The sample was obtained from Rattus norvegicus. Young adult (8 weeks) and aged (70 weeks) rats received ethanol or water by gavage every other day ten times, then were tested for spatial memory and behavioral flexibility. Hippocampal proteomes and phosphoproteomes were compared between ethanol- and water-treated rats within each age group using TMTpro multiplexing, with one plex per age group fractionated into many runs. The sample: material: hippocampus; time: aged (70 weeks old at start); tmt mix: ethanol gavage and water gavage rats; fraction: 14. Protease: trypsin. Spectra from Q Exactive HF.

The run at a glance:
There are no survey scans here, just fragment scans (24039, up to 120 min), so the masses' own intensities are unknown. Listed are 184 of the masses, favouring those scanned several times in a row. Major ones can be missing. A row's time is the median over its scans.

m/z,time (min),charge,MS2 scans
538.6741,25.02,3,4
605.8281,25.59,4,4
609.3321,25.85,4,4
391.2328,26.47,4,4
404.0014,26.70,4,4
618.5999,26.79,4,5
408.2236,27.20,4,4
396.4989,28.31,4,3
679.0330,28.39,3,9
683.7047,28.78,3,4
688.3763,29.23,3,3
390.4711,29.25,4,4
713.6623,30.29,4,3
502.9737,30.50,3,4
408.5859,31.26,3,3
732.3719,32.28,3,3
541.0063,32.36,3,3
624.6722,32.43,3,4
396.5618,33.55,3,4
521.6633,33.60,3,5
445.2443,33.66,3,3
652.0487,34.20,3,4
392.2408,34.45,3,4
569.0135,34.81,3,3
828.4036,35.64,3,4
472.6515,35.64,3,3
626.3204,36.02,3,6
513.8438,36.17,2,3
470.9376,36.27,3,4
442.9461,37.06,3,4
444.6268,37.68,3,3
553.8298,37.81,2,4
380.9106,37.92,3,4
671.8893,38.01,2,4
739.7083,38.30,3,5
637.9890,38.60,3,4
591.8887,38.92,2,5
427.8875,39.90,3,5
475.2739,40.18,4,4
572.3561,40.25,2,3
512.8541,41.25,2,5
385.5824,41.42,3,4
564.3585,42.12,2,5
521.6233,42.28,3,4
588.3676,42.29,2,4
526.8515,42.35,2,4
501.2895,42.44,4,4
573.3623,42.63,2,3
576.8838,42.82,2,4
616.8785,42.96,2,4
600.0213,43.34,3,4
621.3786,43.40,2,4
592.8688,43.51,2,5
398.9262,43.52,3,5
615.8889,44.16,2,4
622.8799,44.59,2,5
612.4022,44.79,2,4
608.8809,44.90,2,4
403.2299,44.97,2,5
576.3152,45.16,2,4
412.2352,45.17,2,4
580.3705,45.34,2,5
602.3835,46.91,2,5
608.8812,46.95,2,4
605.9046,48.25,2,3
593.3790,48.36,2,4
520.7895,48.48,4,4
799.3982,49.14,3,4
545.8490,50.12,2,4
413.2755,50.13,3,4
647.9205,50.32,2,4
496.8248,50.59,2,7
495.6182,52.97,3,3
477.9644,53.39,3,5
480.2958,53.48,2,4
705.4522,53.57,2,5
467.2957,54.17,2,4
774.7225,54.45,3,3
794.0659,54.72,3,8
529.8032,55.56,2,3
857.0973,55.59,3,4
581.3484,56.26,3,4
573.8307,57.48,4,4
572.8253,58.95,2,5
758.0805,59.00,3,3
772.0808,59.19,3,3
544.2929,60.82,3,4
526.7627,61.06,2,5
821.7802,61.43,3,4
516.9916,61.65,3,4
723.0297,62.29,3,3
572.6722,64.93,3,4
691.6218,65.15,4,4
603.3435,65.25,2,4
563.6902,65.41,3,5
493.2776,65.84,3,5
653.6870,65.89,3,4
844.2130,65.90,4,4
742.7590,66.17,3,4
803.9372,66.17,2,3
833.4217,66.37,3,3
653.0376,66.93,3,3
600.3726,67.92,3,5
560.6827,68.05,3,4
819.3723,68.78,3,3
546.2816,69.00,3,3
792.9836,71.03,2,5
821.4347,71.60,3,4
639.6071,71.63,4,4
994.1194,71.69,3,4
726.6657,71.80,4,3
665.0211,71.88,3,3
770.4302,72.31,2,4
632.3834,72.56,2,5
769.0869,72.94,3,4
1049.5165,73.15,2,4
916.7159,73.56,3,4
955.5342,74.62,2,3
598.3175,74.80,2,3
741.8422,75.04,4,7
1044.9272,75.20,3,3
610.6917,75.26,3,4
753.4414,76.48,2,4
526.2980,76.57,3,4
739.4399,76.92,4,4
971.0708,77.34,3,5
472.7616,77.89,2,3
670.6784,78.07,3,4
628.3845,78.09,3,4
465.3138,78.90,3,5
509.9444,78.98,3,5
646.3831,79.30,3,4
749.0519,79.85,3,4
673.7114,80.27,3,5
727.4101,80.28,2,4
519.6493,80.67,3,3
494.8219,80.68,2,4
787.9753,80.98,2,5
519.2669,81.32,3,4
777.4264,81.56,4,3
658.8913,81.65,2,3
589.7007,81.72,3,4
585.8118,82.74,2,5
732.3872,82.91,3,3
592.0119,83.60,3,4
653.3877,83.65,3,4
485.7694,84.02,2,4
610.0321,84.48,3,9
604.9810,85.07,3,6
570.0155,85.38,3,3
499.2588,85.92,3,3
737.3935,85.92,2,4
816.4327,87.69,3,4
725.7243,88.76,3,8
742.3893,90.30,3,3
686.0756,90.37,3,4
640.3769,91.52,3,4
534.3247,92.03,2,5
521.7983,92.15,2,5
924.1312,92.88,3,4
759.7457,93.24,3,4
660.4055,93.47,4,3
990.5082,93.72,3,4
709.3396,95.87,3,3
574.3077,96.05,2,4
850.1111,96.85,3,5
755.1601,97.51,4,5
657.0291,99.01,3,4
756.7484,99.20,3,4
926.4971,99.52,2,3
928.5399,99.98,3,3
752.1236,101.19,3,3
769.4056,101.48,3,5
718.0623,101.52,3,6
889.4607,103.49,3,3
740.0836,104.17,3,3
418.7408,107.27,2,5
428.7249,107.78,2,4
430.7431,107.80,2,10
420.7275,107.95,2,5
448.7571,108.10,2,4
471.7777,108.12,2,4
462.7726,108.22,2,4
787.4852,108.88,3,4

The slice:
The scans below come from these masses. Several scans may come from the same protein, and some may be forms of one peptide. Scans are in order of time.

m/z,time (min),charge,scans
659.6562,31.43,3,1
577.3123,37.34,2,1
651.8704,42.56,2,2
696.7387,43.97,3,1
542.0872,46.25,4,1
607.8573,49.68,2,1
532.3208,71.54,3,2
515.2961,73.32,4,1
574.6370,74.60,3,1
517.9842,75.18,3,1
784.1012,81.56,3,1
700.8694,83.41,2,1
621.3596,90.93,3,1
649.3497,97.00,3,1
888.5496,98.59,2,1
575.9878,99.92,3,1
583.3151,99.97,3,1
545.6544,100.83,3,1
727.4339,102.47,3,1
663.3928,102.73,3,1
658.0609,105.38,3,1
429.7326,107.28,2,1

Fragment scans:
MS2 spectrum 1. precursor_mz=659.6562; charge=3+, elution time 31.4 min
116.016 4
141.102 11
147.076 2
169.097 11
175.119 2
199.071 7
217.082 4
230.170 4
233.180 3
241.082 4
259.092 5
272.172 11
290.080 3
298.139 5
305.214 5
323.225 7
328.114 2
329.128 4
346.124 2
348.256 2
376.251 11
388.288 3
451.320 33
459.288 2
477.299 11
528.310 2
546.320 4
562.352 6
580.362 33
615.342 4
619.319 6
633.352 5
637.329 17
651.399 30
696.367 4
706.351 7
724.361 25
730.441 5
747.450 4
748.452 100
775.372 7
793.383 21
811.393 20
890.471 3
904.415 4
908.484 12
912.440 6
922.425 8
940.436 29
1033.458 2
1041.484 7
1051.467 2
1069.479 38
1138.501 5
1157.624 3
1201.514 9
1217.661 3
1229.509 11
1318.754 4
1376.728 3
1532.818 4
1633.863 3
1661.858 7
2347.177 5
Shortlist:
* [TMTpro]-ATC[Carbamidomethyl]SSEEC[Carbamidomethyl]PAEK[TMTpro] | almost certain
Ion assignments:
y4 748.452
b7 1069.479
y2 580.362
y1 451.320
y3 651.399
b6 940.436
b4 724.361
b5-H2O 793.383
b5 811.393
b3 637.329
y5 908.484
b8 1229.509
int PA-CO 141.102
int PA 169.097
b2 477.299
b1 376.251
a8 1201.514
b6-H2O 922.425
a7 1041.484
b4-H2O 706.351
int SE-H2O 199.071
b3-H2O 619.319
y2-H2O 562.352
a6 912.440
y4-H2O 730.441
whole tag 305.214
int EE 259.092
int PAE 298.139
int SE 217.082
int C[Carbamidomethyl]PA 329.128
int EE-H2O 241.082
a4 696.367
y5-H2O 890.471
int EC[Carbamidomethyl] 290.080
b2-H2O 459.288
b7-H2O 1051.467
a1 348.256
int SEE 346.124
int SEE-H2O 328.114

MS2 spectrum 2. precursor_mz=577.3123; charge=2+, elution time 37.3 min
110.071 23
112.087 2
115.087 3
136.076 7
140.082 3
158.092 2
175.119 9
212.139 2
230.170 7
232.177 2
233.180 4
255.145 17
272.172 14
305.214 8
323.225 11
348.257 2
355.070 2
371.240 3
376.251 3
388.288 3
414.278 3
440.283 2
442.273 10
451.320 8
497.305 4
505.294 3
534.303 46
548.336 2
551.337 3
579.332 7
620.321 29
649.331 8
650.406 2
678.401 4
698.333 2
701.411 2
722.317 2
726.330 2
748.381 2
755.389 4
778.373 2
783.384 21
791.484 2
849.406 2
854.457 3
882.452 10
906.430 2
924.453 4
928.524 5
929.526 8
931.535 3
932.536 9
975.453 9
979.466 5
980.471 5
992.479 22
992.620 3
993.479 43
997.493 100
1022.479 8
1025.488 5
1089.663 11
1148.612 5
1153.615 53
Shortlist:
* [TMTpro]-AEDYVPR | almost certain
Ion assignments:
precursor 1153.615
y4 534.303
b3 620.321
b4 783.384
y2-NH3 255.145
y2 272.172
b5 882.452
y1 175.119
whole tag 305.214
y5 649.331
immonium Y 136.076
a4 755.389
b1 376.251
a5 854.457
b2 505.294
y3 371.240
y1-NH3 158.092
immonium R-NH3 112.087
y6 778.373
a1 348.257

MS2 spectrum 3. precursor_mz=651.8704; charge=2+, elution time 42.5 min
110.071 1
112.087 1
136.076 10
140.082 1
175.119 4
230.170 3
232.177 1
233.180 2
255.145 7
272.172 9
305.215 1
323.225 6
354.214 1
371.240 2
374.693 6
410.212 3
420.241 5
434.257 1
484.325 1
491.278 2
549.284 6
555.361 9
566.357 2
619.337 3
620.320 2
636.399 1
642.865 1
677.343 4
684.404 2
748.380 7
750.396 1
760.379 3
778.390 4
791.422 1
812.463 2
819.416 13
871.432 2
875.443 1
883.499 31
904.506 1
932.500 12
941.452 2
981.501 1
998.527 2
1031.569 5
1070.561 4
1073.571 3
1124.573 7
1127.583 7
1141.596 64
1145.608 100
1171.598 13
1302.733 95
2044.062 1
Shortlist:
* [TMTpro]-DAQEALVPR | almost certain
Ion assignments:
precursor 1302.733
y8 883.499
b5 819.416
b6 932.500
y5 555.361
y2 272.172
y2-NH3 255.145
b4 748.380
b1 420.241
b7 1031.569
y1 175.119
b3 619.337
y7 812.463
b2 491.278
y3 371.240
y6 684.404
y4 484.325
whole tag 305.215
a6 904.506
immonium R-NH3 112.087
precursor-H2O^2 642.865
y3-NH3 354.214
a5 791.422

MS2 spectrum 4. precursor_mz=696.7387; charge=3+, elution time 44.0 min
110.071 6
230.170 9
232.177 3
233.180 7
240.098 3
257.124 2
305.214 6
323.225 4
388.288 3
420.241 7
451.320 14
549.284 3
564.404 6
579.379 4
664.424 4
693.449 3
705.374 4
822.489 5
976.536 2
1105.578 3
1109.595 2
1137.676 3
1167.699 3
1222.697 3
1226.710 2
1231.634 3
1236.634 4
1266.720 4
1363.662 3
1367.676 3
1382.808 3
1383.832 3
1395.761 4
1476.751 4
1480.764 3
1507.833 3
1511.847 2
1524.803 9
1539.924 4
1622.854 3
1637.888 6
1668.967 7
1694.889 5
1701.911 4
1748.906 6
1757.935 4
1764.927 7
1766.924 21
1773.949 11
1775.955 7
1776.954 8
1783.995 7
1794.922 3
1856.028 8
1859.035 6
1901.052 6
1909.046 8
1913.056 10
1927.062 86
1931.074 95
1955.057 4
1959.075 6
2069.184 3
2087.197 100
Shortlist:
* [TMTpro]-DEGVK[TMTpro]EEELK[TMTpro] | highly likely
Ion assignments:
y1 451.320
b8 1524.803
y9 1668.967
b1 420.241
whole tag 305.214
y2 564.404
b9 1637.888
y4 822.489
b7 1395.761
b4 705.374
y8 1539.924
b6 1266.720
b2 549.284
y6 1383.832
y3 693.449
b5 1137.676

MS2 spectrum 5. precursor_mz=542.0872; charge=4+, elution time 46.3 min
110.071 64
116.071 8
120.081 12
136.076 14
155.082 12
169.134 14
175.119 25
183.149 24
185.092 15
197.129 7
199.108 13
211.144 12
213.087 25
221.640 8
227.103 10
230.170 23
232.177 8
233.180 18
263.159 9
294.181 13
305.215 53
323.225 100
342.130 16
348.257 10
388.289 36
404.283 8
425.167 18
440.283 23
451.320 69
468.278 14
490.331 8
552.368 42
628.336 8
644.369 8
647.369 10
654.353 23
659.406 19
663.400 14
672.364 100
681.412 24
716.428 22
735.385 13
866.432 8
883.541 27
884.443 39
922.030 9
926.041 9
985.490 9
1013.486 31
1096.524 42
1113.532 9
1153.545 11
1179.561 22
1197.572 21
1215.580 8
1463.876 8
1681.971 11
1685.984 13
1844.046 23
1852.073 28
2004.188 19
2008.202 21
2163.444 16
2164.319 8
Shortlist: no confident match

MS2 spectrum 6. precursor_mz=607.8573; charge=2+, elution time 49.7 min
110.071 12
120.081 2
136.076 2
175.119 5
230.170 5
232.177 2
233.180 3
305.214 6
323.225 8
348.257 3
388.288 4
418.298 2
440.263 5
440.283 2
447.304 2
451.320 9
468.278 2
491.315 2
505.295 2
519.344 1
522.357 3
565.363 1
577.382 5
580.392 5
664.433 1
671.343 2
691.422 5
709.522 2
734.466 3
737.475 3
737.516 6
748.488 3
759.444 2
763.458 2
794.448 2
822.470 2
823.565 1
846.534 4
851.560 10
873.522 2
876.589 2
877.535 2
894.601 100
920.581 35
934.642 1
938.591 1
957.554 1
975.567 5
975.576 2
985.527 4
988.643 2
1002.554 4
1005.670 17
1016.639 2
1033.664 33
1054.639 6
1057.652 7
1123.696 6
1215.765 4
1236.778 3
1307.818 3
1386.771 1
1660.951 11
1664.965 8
Shortlist: unassigned

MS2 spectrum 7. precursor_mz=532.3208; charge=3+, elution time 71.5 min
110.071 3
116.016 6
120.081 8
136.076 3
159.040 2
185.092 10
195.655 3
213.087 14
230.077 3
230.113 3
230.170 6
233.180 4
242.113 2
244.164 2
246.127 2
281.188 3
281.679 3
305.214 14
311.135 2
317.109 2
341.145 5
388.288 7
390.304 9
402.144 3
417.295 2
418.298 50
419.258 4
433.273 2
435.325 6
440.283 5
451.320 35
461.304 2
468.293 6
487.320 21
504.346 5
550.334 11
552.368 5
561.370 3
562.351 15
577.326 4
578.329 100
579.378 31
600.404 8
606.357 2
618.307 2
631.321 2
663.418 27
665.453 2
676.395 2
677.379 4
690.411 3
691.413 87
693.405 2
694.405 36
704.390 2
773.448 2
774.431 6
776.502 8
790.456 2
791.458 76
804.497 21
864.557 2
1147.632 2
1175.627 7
Shortlist:
* [TMTpro]-IC[Carbamidomethyl]LLPDQK[TMTpro] | almost certain
Ion assignments:
b2 578.329
b3 691.413
y4 791.458
b1 418.298
y3 694.405
y1 451.320
y2 579.378
a3 663.418
b4 804.497
y2-NH3 562.351
whole tag 305.214
int PD 213.087
a2 550.334
int PD-CO 185.092
a1 390.304
a4 776.502
y4-NH3 774.431
int PDQ 341.145
y3-NH3 677.379
y2-NH3^2 281.679
y2-H2O 561.370
y4-H2O 773.448
y3-H2O 676.395

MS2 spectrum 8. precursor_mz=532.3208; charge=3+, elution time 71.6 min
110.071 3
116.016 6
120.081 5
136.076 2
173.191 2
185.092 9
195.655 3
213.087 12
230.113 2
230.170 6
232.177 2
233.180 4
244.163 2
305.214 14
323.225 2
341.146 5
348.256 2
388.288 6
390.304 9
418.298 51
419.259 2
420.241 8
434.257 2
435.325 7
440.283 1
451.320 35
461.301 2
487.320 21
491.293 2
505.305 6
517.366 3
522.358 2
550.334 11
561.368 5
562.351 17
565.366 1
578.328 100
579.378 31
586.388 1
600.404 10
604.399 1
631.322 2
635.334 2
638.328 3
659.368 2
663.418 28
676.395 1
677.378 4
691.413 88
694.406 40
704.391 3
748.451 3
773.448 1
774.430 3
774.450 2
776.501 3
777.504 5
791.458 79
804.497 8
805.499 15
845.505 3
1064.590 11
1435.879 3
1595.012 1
Same precursor as scan 7 and at about the same time. Shared peaks include that scan's b1, b2, b3, b4, y1, y2, y3 and y4.
Shortlist:
* [TMTpro]-IC[Carbamidomethyl]LLPDQK[TMTpro] | almost certain
Ion assignments:
b2 578.328
b3 691.413
y4 791.458
b1 418.298
y3 694.406
y1 451.320
y2 579.378
a3 663.418
y2-NH3 562.351
whole tag 305.214
int PD 213.087
a2 550.334
int PD-CO 185.092
a1 390.304
b4 804.497
y2-H2O 561.368
int PDQ 341.146
y3-NH3 677.378
y4-NH3 774.430
a4 776.501
y4-H2O 773.448
y3-H2O 676.395

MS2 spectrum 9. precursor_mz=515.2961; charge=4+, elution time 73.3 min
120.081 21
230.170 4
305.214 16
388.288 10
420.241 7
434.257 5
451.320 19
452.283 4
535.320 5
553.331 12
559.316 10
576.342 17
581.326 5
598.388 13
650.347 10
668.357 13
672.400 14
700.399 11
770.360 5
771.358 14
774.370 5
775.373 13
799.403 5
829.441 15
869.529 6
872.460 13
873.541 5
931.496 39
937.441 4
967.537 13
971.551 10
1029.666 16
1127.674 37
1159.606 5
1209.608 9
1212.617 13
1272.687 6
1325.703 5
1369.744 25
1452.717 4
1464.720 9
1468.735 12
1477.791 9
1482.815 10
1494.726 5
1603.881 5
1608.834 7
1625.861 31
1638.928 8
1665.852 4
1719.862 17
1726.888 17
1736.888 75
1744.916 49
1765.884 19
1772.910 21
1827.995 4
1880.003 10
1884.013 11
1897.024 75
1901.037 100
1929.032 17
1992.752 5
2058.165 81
Shortlist: unassigned

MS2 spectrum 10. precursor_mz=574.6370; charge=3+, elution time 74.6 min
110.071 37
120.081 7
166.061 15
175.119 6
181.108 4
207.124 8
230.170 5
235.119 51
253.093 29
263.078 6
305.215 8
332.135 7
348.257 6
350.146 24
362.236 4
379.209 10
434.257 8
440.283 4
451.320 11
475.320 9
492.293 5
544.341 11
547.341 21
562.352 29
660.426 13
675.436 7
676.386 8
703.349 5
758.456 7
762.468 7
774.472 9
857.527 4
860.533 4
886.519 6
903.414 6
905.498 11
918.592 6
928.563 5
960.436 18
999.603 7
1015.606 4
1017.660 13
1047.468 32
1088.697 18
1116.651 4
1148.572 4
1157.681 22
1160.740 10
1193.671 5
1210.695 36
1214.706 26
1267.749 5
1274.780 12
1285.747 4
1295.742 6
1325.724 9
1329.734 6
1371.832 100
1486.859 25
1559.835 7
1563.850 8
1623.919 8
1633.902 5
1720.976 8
Shortlist:
* [TMTpro]-GLSISGN[Ammonia-loss]GPC[Carbamidomethyl]LGFR | more likely than not
Ion assignments:
y10 1047.468
b3 562.352
y9 960.436
b3-H2O 544.341
y3 379.209
b2 475.320
whole tag 305.215
b5 762.468
b4 675.436
immonium F 120.081
y1 175.119
y8 903.414
y4 492.293
b1 362.236

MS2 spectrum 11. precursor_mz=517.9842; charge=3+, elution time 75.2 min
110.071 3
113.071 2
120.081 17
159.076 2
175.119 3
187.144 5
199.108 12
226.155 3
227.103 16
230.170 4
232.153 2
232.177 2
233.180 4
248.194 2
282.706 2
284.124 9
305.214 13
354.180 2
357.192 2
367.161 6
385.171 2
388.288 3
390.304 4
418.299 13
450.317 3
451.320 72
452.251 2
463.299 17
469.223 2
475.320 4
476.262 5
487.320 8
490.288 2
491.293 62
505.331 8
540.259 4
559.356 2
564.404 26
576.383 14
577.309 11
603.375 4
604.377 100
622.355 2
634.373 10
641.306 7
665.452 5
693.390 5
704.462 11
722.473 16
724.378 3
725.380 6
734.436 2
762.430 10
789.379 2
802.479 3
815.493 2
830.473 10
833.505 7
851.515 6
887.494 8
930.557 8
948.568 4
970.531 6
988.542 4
Shortlist:
* [TMTpro]-WLPEGTLK[TMTpro] | almost certain
Ion assignments:
b2 604.377
y1 451.320
b1 491.293
y2 564.404
a1 463.299
int PE 227.103
y4 722.473
a2 576.383
whole tag 305.214
int PE-CO 199.108
y4-H2O 704.462
b4 830.473
int PEG 284.124
b5 887.494
y6-H2O 930.557
y5-H2O 833.505
b6-H2O 970.531
y5 851.515
y3 665.452
y6 948.568
b6 988.542
a4 802.479
y2^2 282.706
int GT 159.076
int PEGT 385.171

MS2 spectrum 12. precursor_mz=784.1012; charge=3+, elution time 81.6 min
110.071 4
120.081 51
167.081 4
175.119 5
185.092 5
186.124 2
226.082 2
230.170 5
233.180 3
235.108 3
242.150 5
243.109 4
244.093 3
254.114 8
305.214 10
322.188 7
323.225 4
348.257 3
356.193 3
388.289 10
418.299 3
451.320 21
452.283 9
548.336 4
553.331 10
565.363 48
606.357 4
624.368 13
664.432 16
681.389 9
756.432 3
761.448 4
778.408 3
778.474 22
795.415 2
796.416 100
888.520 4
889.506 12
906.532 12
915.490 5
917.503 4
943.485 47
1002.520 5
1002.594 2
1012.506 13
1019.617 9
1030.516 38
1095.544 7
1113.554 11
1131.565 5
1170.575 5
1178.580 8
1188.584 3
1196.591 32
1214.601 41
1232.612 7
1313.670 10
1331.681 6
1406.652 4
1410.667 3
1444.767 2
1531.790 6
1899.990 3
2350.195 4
Shortlist:
* [TMTpro]-FTAGDFSTTVIQNVNK[TMTpro] | almost certain
Ion assignments:
b5 796.416
immonium F 120.081
y2 565.363
b6 943.485
b9-H2O 1214.601
b7 1030.516
y4 778.474
y1 451.320
y3 664.432
b3 624.368
b7-H2O 1012.506
y5-NH3 889.506
y5 906.532
b8-H2O 1113.554
b10-H2O 1313.670
whole tag 305.214
b2 553.331
b1 452.283
b4 681.389
y6 1019.617
b9 1232.612
b10 1331.681
b8 1131.565
a6 915.490
a7 1002.520
int IQ 242.150
b3-H2O 606.357
y2-NH3 548.336
int QN 243.109
y4-NH3 761.448
int FS 235.108
b5-H2O 778.408
int AGD 244.093
int IQN 356.193
b15 1899.990
y6-NH3 1002.594
b11 1444.767

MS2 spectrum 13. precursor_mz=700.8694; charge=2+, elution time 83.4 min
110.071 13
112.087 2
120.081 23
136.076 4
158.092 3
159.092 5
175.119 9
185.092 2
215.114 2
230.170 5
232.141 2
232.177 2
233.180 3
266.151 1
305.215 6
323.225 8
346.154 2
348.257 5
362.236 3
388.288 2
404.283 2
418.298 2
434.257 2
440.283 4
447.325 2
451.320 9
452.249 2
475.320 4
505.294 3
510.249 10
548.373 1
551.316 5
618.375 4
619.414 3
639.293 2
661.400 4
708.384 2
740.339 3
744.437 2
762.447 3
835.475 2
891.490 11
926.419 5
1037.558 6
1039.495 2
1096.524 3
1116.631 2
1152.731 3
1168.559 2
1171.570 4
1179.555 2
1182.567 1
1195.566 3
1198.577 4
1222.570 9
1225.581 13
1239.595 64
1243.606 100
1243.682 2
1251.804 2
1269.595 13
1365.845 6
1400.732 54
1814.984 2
Shortlist:
* [TMTpro]-GLWTEFMGR | almost certain
Ion assignments:
precursor 1400.732
immonium F 120.081
b5 891.490
y4 510.249
y1 175.119
whole tag 305.215
immonium W 159.092
y7 926.419
b2 475.320
b3 661.400
b1 362.236
y1-NH3 158.092
y6 740.339
b4 762.447
y2-NH3 215.114
y8 1039.495
b4-H2O 744.437
a2 447.325
y2 232.141
y3-NH3 346.154
y5 639.293
immonium R-NH3 112.087

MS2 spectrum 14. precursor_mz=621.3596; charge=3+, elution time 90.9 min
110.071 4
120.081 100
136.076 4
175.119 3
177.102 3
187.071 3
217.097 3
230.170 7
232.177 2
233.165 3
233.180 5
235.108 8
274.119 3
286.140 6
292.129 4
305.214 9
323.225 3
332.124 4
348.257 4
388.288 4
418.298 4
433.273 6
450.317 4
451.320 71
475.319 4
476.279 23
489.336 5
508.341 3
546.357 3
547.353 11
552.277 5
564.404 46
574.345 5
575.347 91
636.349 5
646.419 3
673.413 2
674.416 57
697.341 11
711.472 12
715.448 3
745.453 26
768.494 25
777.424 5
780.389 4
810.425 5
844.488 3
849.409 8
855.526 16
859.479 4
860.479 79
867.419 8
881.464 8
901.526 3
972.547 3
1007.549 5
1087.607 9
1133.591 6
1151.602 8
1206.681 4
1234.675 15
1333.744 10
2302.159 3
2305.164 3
Shortlist:
* [TMTpro]-GNVVADFSGFLK[TMTpro] | almost certain
Ion assignments:
immonium F 120.081
b3 575.347
b6 860.479
y1 451.320
b4 674.416
y2 564.404
b5 745.453
y4 768.494
b2 476.279
y5 855.526
y3 711.472
a3 547.353
whole tag 305.214
b9 1151.602
int FS 235.108
int VAD 286.140
b9-H2O 1133.591
b7 1007.549
int FSG 292.129
a4 646.419
int FSG-H2O 274.119
int FS-H2O 217.097
int AD 187.071

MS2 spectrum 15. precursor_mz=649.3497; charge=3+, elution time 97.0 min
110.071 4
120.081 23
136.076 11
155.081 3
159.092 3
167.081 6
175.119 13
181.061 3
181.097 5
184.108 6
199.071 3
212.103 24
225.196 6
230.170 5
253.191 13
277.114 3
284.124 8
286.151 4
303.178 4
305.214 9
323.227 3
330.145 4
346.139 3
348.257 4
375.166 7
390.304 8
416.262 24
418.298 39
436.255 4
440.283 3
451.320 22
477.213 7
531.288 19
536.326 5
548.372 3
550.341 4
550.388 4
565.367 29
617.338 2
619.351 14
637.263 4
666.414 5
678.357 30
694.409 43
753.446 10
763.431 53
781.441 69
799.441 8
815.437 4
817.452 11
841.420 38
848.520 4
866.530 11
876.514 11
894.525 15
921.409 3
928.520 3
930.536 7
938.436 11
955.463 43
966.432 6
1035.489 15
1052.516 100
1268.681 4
Shortlist:
* [TMTpro]-LFESLPNYFDLQR | almost certain
Ion assignments:
y8 1052.516
b4 781.441
b4-H2O 763.431
b3 694.409
y7 955.463
b1 418.298
y6 841.420
y5 678.357
b2 565.367
y3 416.262
int PN 212.103
immonium F 120.081
y4 531.288
y8-NH3 1035.489
b5 894.525
y1 175.119
immonium Y 136.076
y7-NH3 938.436
a5 866.530
b5-H2O 876.514
a4 753.446
whole tag 305.214
a1 390.304
int PNY 375.166
int PN-CO 184.108
a3 666.414
y2 303.178
b8 1268.681
y2-NH3 286.151
int PNYFD 637.263

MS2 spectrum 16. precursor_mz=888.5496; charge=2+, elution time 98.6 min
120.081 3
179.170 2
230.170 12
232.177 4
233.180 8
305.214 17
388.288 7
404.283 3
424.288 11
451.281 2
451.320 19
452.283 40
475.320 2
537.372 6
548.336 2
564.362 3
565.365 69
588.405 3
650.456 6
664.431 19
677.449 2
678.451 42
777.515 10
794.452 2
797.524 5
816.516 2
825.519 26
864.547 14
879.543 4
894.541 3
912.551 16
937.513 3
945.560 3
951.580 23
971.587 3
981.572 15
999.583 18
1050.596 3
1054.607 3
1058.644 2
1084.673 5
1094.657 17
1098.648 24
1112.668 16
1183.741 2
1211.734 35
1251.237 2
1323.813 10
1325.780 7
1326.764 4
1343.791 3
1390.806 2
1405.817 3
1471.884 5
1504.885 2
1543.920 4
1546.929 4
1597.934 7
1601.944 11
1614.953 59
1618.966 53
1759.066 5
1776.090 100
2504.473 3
Shortlist:
* [TMTpro]-FLLFSSLVNK[TMTpro] | almost certain
Ion assignments:
precursor 1776.090
b2 565.365
b3 678.451
b1 452.283
b8 1211.734
b4 825.519
y7 1098.648
y6 951.580
y1 451.320
y3 664.431
b6 999.583
b7-H2O 1094.657
whole tag 305.214
b7 1112.668
b5 912.551
b6-H2O 981.572
y5 864.547
a1 424.288
y4 777.515
b9 1325.780
a2 537.372
a3 650.456
a4 797.524
a7 1084.673
precursor-H2O^2 879.543
immonium F 120.081
a6 971.587
b5-H2O 894.541
y2-NH3 548.336
a8 1183.741

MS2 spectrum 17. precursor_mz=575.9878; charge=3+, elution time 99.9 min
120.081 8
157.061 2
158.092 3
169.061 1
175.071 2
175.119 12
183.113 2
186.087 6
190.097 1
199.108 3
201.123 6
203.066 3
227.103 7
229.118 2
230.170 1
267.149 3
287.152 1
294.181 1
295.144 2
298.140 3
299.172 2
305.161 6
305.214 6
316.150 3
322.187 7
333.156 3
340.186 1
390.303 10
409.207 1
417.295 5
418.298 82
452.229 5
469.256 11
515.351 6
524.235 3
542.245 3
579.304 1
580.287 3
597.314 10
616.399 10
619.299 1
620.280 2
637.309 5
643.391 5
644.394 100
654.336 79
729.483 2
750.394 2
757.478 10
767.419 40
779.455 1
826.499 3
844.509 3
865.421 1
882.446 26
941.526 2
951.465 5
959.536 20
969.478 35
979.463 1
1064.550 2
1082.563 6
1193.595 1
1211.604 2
Shortlist:
* [TMTpro]-LPELSDLGQFFR | almost certain
Ion assignments:
b3 644.394
b1 418.298
y5 654.336
y6 767.419
y8 969.478
y7 882.446
b6 959.536
y1 175.119
y3 469.256
a1 390.303
b4 757.478
y4 597.314
a3 616.399
immonium F 120.081
int PE 227.103
y2 322.187
whole tag 305.214
int LS 201.123
y9 1082.563
b2 515.351
y2-NH3 305.161
int GQ 186.087
y8-H2O 951.465
y3-NH3 452.229
y5-NH3 637.309
int PE-CO 199.108
b5-H2O 826.499
int LSD-H2O 298.140
int GQF 333.156
b5 844.509
y1-NH3 158.092
y4-NH3 580.287
int PELSD 542.245
int FF-CO 267.149
int SD 203.066
int LSD 316.150
a4 729.483
int LS-H2O 183.113
b6-H2O 941.526
y9-H2O 1064.550
int LGQ 299.172
y6-NH3 750.394
int FF 295.144
int DL 229.118
y10 1211.604
int SD-CO 175.071
int PEL 340.186
y10-H2O 1193.595
y7-NH3 865.421
y4-H2O 579.304

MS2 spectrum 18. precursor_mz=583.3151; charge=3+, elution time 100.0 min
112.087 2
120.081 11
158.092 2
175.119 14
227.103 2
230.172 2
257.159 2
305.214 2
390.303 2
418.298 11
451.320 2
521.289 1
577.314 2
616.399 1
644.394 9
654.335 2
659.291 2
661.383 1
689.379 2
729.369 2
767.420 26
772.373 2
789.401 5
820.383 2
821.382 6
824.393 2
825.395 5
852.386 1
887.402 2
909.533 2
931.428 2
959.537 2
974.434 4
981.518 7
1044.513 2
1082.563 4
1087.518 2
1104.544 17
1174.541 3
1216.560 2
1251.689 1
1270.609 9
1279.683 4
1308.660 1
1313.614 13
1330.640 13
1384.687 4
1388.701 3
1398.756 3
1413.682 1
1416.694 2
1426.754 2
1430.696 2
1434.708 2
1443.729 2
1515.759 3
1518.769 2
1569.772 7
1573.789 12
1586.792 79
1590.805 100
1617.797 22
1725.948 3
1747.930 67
Compared with scan 17, the neutral mass is about 21.98 Da heavier. Shared peaks include scan 17's b1, b3, y1, y5 and y6. Shifted by that mass: that scan's b6 to 981.518, y9 to 1104.544.
Shortlist:
* [TMTpro]-LPELSDLGQFFR + a sodium ion in place of a proton (+21.982 Da) (site open) | highly likely
Ion assignments:
precursor 1747.930
y6 767.420
y9 1104.544
y1 175.119
y11-NH3 1313.614
y11 1330.640
b1 418.298
immonium F 120.081
b3 644.394
b6 981.518
b9 1279.683
y8-NH3 974.434
a10 1398.756
whole tag 305.214
y9-NH3 1087.518
a1 390.303
y5 654.335
b10 1426.754
precursor-H2O^3 577.314
immonium R-NH3 112.087
y1-NH3 158.092
y10-NH3 1216.560
y7-NH3 887.402
a9 1251.689
a3 616.399

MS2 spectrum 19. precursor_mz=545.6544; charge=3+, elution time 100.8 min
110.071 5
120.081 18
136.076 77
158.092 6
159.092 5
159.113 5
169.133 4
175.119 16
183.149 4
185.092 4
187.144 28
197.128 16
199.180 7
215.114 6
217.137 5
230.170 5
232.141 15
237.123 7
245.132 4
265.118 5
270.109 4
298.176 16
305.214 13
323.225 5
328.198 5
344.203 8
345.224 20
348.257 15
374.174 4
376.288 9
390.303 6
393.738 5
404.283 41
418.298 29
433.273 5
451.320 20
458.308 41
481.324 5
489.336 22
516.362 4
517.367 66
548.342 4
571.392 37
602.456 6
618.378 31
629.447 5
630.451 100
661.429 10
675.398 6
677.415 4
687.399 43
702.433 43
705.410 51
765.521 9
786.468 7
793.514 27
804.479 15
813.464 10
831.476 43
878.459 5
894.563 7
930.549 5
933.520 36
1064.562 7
Shortlist:
* [TMTpro]-IAESVEMLILGR | almost certain
Ion assignments:
b4 705.410
y7 831.476
b4-H2O 687.399
y6 702.433
y4 458.308
y5 571.392
b6 933.520
b3 618.378
b1 418.298
b2 489.336
y3 345.224
y1 175.119
y2 232.141
b5 804.479
whole tag 305.214
y7-H2O 813.464
b5-H2O 786.468
b7 1064.562
a1 390.303
y2-NH3 215.114
y1-NH3 158.092
y8 930.549
y3-NH3 328.198
int ML-CO 217.137
a4 677.415
int ML 245.132
int EML 374.174

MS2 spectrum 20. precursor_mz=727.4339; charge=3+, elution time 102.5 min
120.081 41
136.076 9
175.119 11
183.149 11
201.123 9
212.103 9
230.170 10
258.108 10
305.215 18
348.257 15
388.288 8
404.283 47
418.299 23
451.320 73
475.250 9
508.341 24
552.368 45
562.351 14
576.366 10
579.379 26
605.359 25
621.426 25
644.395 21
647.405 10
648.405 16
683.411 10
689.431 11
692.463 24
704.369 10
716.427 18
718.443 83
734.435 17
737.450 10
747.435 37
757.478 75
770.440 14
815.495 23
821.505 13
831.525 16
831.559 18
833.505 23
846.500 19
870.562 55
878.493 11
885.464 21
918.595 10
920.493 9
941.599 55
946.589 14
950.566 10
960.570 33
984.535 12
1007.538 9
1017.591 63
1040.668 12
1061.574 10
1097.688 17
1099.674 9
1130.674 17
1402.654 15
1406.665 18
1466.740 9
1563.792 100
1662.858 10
Shortlist:
* [TMTpro]-IPELLAVGVVDSMTK[TMTpro] | almost certain
Ion assignments:
b4 757.478
y1 451.320
b6 941.599
b5 870.562
y2 552.368
b1 418.299
b3 644.395
y5 885.464
whole tag 305.215
b8 1097.688
y4 770.440
b7 1040.668
y6 984.535
y3 683.411

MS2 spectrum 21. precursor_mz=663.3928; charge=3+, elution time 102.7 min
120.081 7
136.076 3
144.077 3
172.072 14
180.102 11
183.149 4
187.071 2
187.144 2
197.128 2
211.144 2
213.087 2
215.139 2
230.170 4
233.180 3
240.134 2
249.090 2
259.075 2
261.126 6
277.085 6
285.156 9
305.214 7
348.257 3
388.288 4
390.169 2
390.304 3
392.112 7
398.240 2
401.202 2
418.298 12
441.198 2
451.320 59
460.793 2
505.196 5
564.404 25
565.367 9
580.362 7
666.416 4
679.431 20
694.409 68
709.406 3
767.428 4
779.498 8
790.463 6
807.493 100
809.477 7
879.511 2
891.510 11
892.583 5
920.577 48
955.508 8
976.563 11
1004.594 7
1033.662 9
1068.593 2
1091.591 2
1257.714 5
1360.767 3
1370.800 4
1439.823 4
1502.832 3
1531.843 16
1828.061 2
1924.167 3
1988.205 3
Shortlist:
* [TMTpro]-LFELILM[Oxidation]EDIK[TMTpro] | almost certain
Ion assignments:
b4 807.493
b3 694.409
y1 451.320
b5 920.577
y2 564.404
y3 679.431
b1 418.298
y5-CH4SO 891.510
b2 565.367
b6 1033.662
a4 779.498
y5 955.508
immonium F 120.081
whole tag 305.214
y6-CH4SO 1004.594
int M[Oxidation]ED 392.112
int LM[Oxidation] 261.126
int M[Oxidation]E 277.085
y4-H2O 790.463
int LM[Oxidation]ED 505.196
a5 892.583
a3 666.416
b9-CH4SO 1360.767
a1 390.304
int LM[Oxidation]E 390.169
y6 1068.593
int M[Oxidation]E-H2O 259.075
int M[Oxidation]E-CO 249.090

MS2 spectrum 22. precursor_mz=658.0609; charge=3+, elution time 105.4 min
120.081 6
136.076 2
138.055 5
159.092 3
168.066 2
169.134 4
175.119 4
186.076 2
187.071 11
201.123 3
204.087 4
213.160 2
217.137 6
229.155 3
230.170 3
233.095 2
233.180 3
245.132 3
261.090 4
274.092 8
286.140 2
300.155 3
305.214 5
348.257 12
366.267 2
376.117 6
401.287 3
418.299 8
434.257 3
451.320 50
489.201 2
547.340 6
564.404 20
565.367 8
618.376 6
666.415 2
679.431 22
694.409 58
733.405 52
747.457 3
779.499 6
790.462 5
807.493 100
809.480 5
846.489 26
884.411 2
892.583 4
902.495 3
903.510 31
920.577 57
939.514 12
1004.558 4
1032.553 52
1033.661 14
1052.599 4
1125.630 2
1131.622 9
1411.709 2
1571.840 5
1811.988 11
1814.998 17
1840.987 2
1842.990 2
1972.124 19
Compared with scan 21, this peptide measures about 16.00 Da lighter. Recurring here: scan 21's b2, b3, b4, b5, b6, y1, y2 and y3. Shifted by that mass: scan 21's y5 to 939.514, y6 to 1052.599.
Shortlist:
* [TMTpro]-LFELILMEDIK[TMTpro] | almost certain
Ion assignments:
b4 807.493
b3 694.409
b5 920.577
y1 451.320
y3 679.431
y2 564.404
b6 1033.661
y5 939.514
b1 418.299
b2 565.367
int MED 376.117
int LM-CO 217.137
a4 779.499
immonium F 120.081
whole tag 305.214
y4-H2O 790.462
int ME 261.090
y6 1052.599
a5 892.583
int LM 245.132
a3 666.415
int ME-CO 233.095
int LMED 489.201

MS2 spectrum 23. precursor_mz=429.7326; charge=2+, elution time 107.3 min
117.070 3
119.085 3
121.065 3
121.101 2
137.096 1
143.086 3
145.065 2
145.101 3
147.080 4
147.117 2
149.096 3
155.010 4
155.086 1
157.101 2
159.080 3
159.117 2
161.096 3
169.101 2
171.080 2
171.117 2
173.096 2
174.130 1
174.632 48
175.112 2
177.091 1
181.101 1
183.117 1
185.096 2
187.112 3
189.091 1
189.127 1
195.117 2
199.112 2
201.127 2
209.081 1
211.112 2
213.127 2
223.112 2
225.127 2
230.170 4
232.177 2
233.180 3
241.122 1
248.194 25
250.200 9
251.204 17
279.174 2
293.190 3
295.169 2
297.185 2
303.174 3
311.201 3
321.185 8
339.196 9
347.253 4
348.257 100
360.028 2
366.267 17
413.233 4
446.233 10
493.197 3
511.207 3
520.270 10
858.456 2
Shortlist: no confident match

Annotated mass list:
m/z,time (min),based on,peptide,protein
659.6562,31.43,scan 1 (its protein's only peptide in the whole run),[TMTpro]-ATC[Carbamidomethyl]SSEEC[Carbamidomethyl]PAEK[TMTpro],Lrp8 (rests on one peptide)
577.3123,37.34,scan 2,[TMTpro]-AEDYVPR,Tceal5
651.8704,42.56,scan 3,[TMTpro]-DAQEALVPR,Tceal5
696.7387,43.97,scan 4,[TMTpro]-DEGVK[TMTpro]EEELK[TMTpro],Phospho2
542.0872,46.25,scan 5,not assigned,-
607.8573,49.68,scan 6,not assigned,-
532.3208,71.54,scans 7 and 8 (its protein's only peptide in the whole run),[TMTpro]-IC[Carbamidomethyl]LLPDQK[TMTpro],Syt17 (rests on one peptide)
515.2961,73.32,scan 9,not assigned,-
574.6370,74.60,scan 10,[TMTpro]-GLSISGN[Ammonia-loss]GPC[Carbamidomethyl]LGFR (uncertain),"Acsl6, if the peptide is right"
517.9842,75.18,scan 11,[TMTpro]-WLPEGTLK[TMTpro],Acsl6
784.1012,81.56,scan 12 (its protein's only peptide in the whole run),[TMTpro]-FTAGDFSTTVIQNVNK[TMTpro],Atp6v1d (rests on one peptide)
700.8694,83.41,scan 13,[TMTpro]-GLWTEFMGR,Phospho2
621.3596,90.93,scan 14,[TMTpro]-GNVVADFSGFLK[TMTpro],Acsl6
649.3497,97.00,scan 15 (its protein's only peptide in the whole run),[TMTpro]-LFESLPNYFDLQR,Tcaim (rests on one peptide)
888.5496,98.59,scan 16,[TMTpro]-FLLFSSLVNK[TMTpro],Nomo1
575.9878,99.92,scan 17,[TMTpro]-LPELSDLGQFFR,Acsl6
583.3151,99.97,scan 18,[TMTpro]-LPELSDLGQFFR with a sodium ion in place of a proton (+21.982 Da); the site is not settled,Acsl6
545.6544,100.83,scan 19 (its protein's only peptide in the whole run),[TMTpro]-IAESVEMLILGR,Slc2a3 (rests on one peptide)
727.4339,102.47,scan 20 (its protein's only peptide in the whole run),[TMTpro]-IPELLAVGVVDSMTK[TMTpro],Serpinb1a (rests on one peptide)
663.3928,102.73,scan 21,[TMTpro]-LFELILM[Oxidation]EDIK[TMTpro],Akt3
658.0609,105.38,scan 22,[TMTpro]-LFELILMEDIK[TMTpro],Akt3
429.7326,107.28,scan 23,not assigned,-

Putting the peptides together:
- Scans 2 and 3: 2 peptides of Transcription elongation factor A like 5 (Tceal5, M0RDJ7). These scans cover residues 136-142 and 202-210 of its 235 residues.
- Scans 4 and 13: 2 peptides of Pyridoxal phosphate phosphatase PHOSPHO2 (Phospho2, Q66HC4). These scans cover residues 42-50 and 57-66 of its 241 residues.
- Scans 11, 14, 17 and 18: 3 peptides of Long-chain-fatty-acid--CoA ligase 6 (Acsl6, P33124). These scans cover residues 12-23, 291-302 and 544-551 of its 697 residues. Scan 10 may belong here too.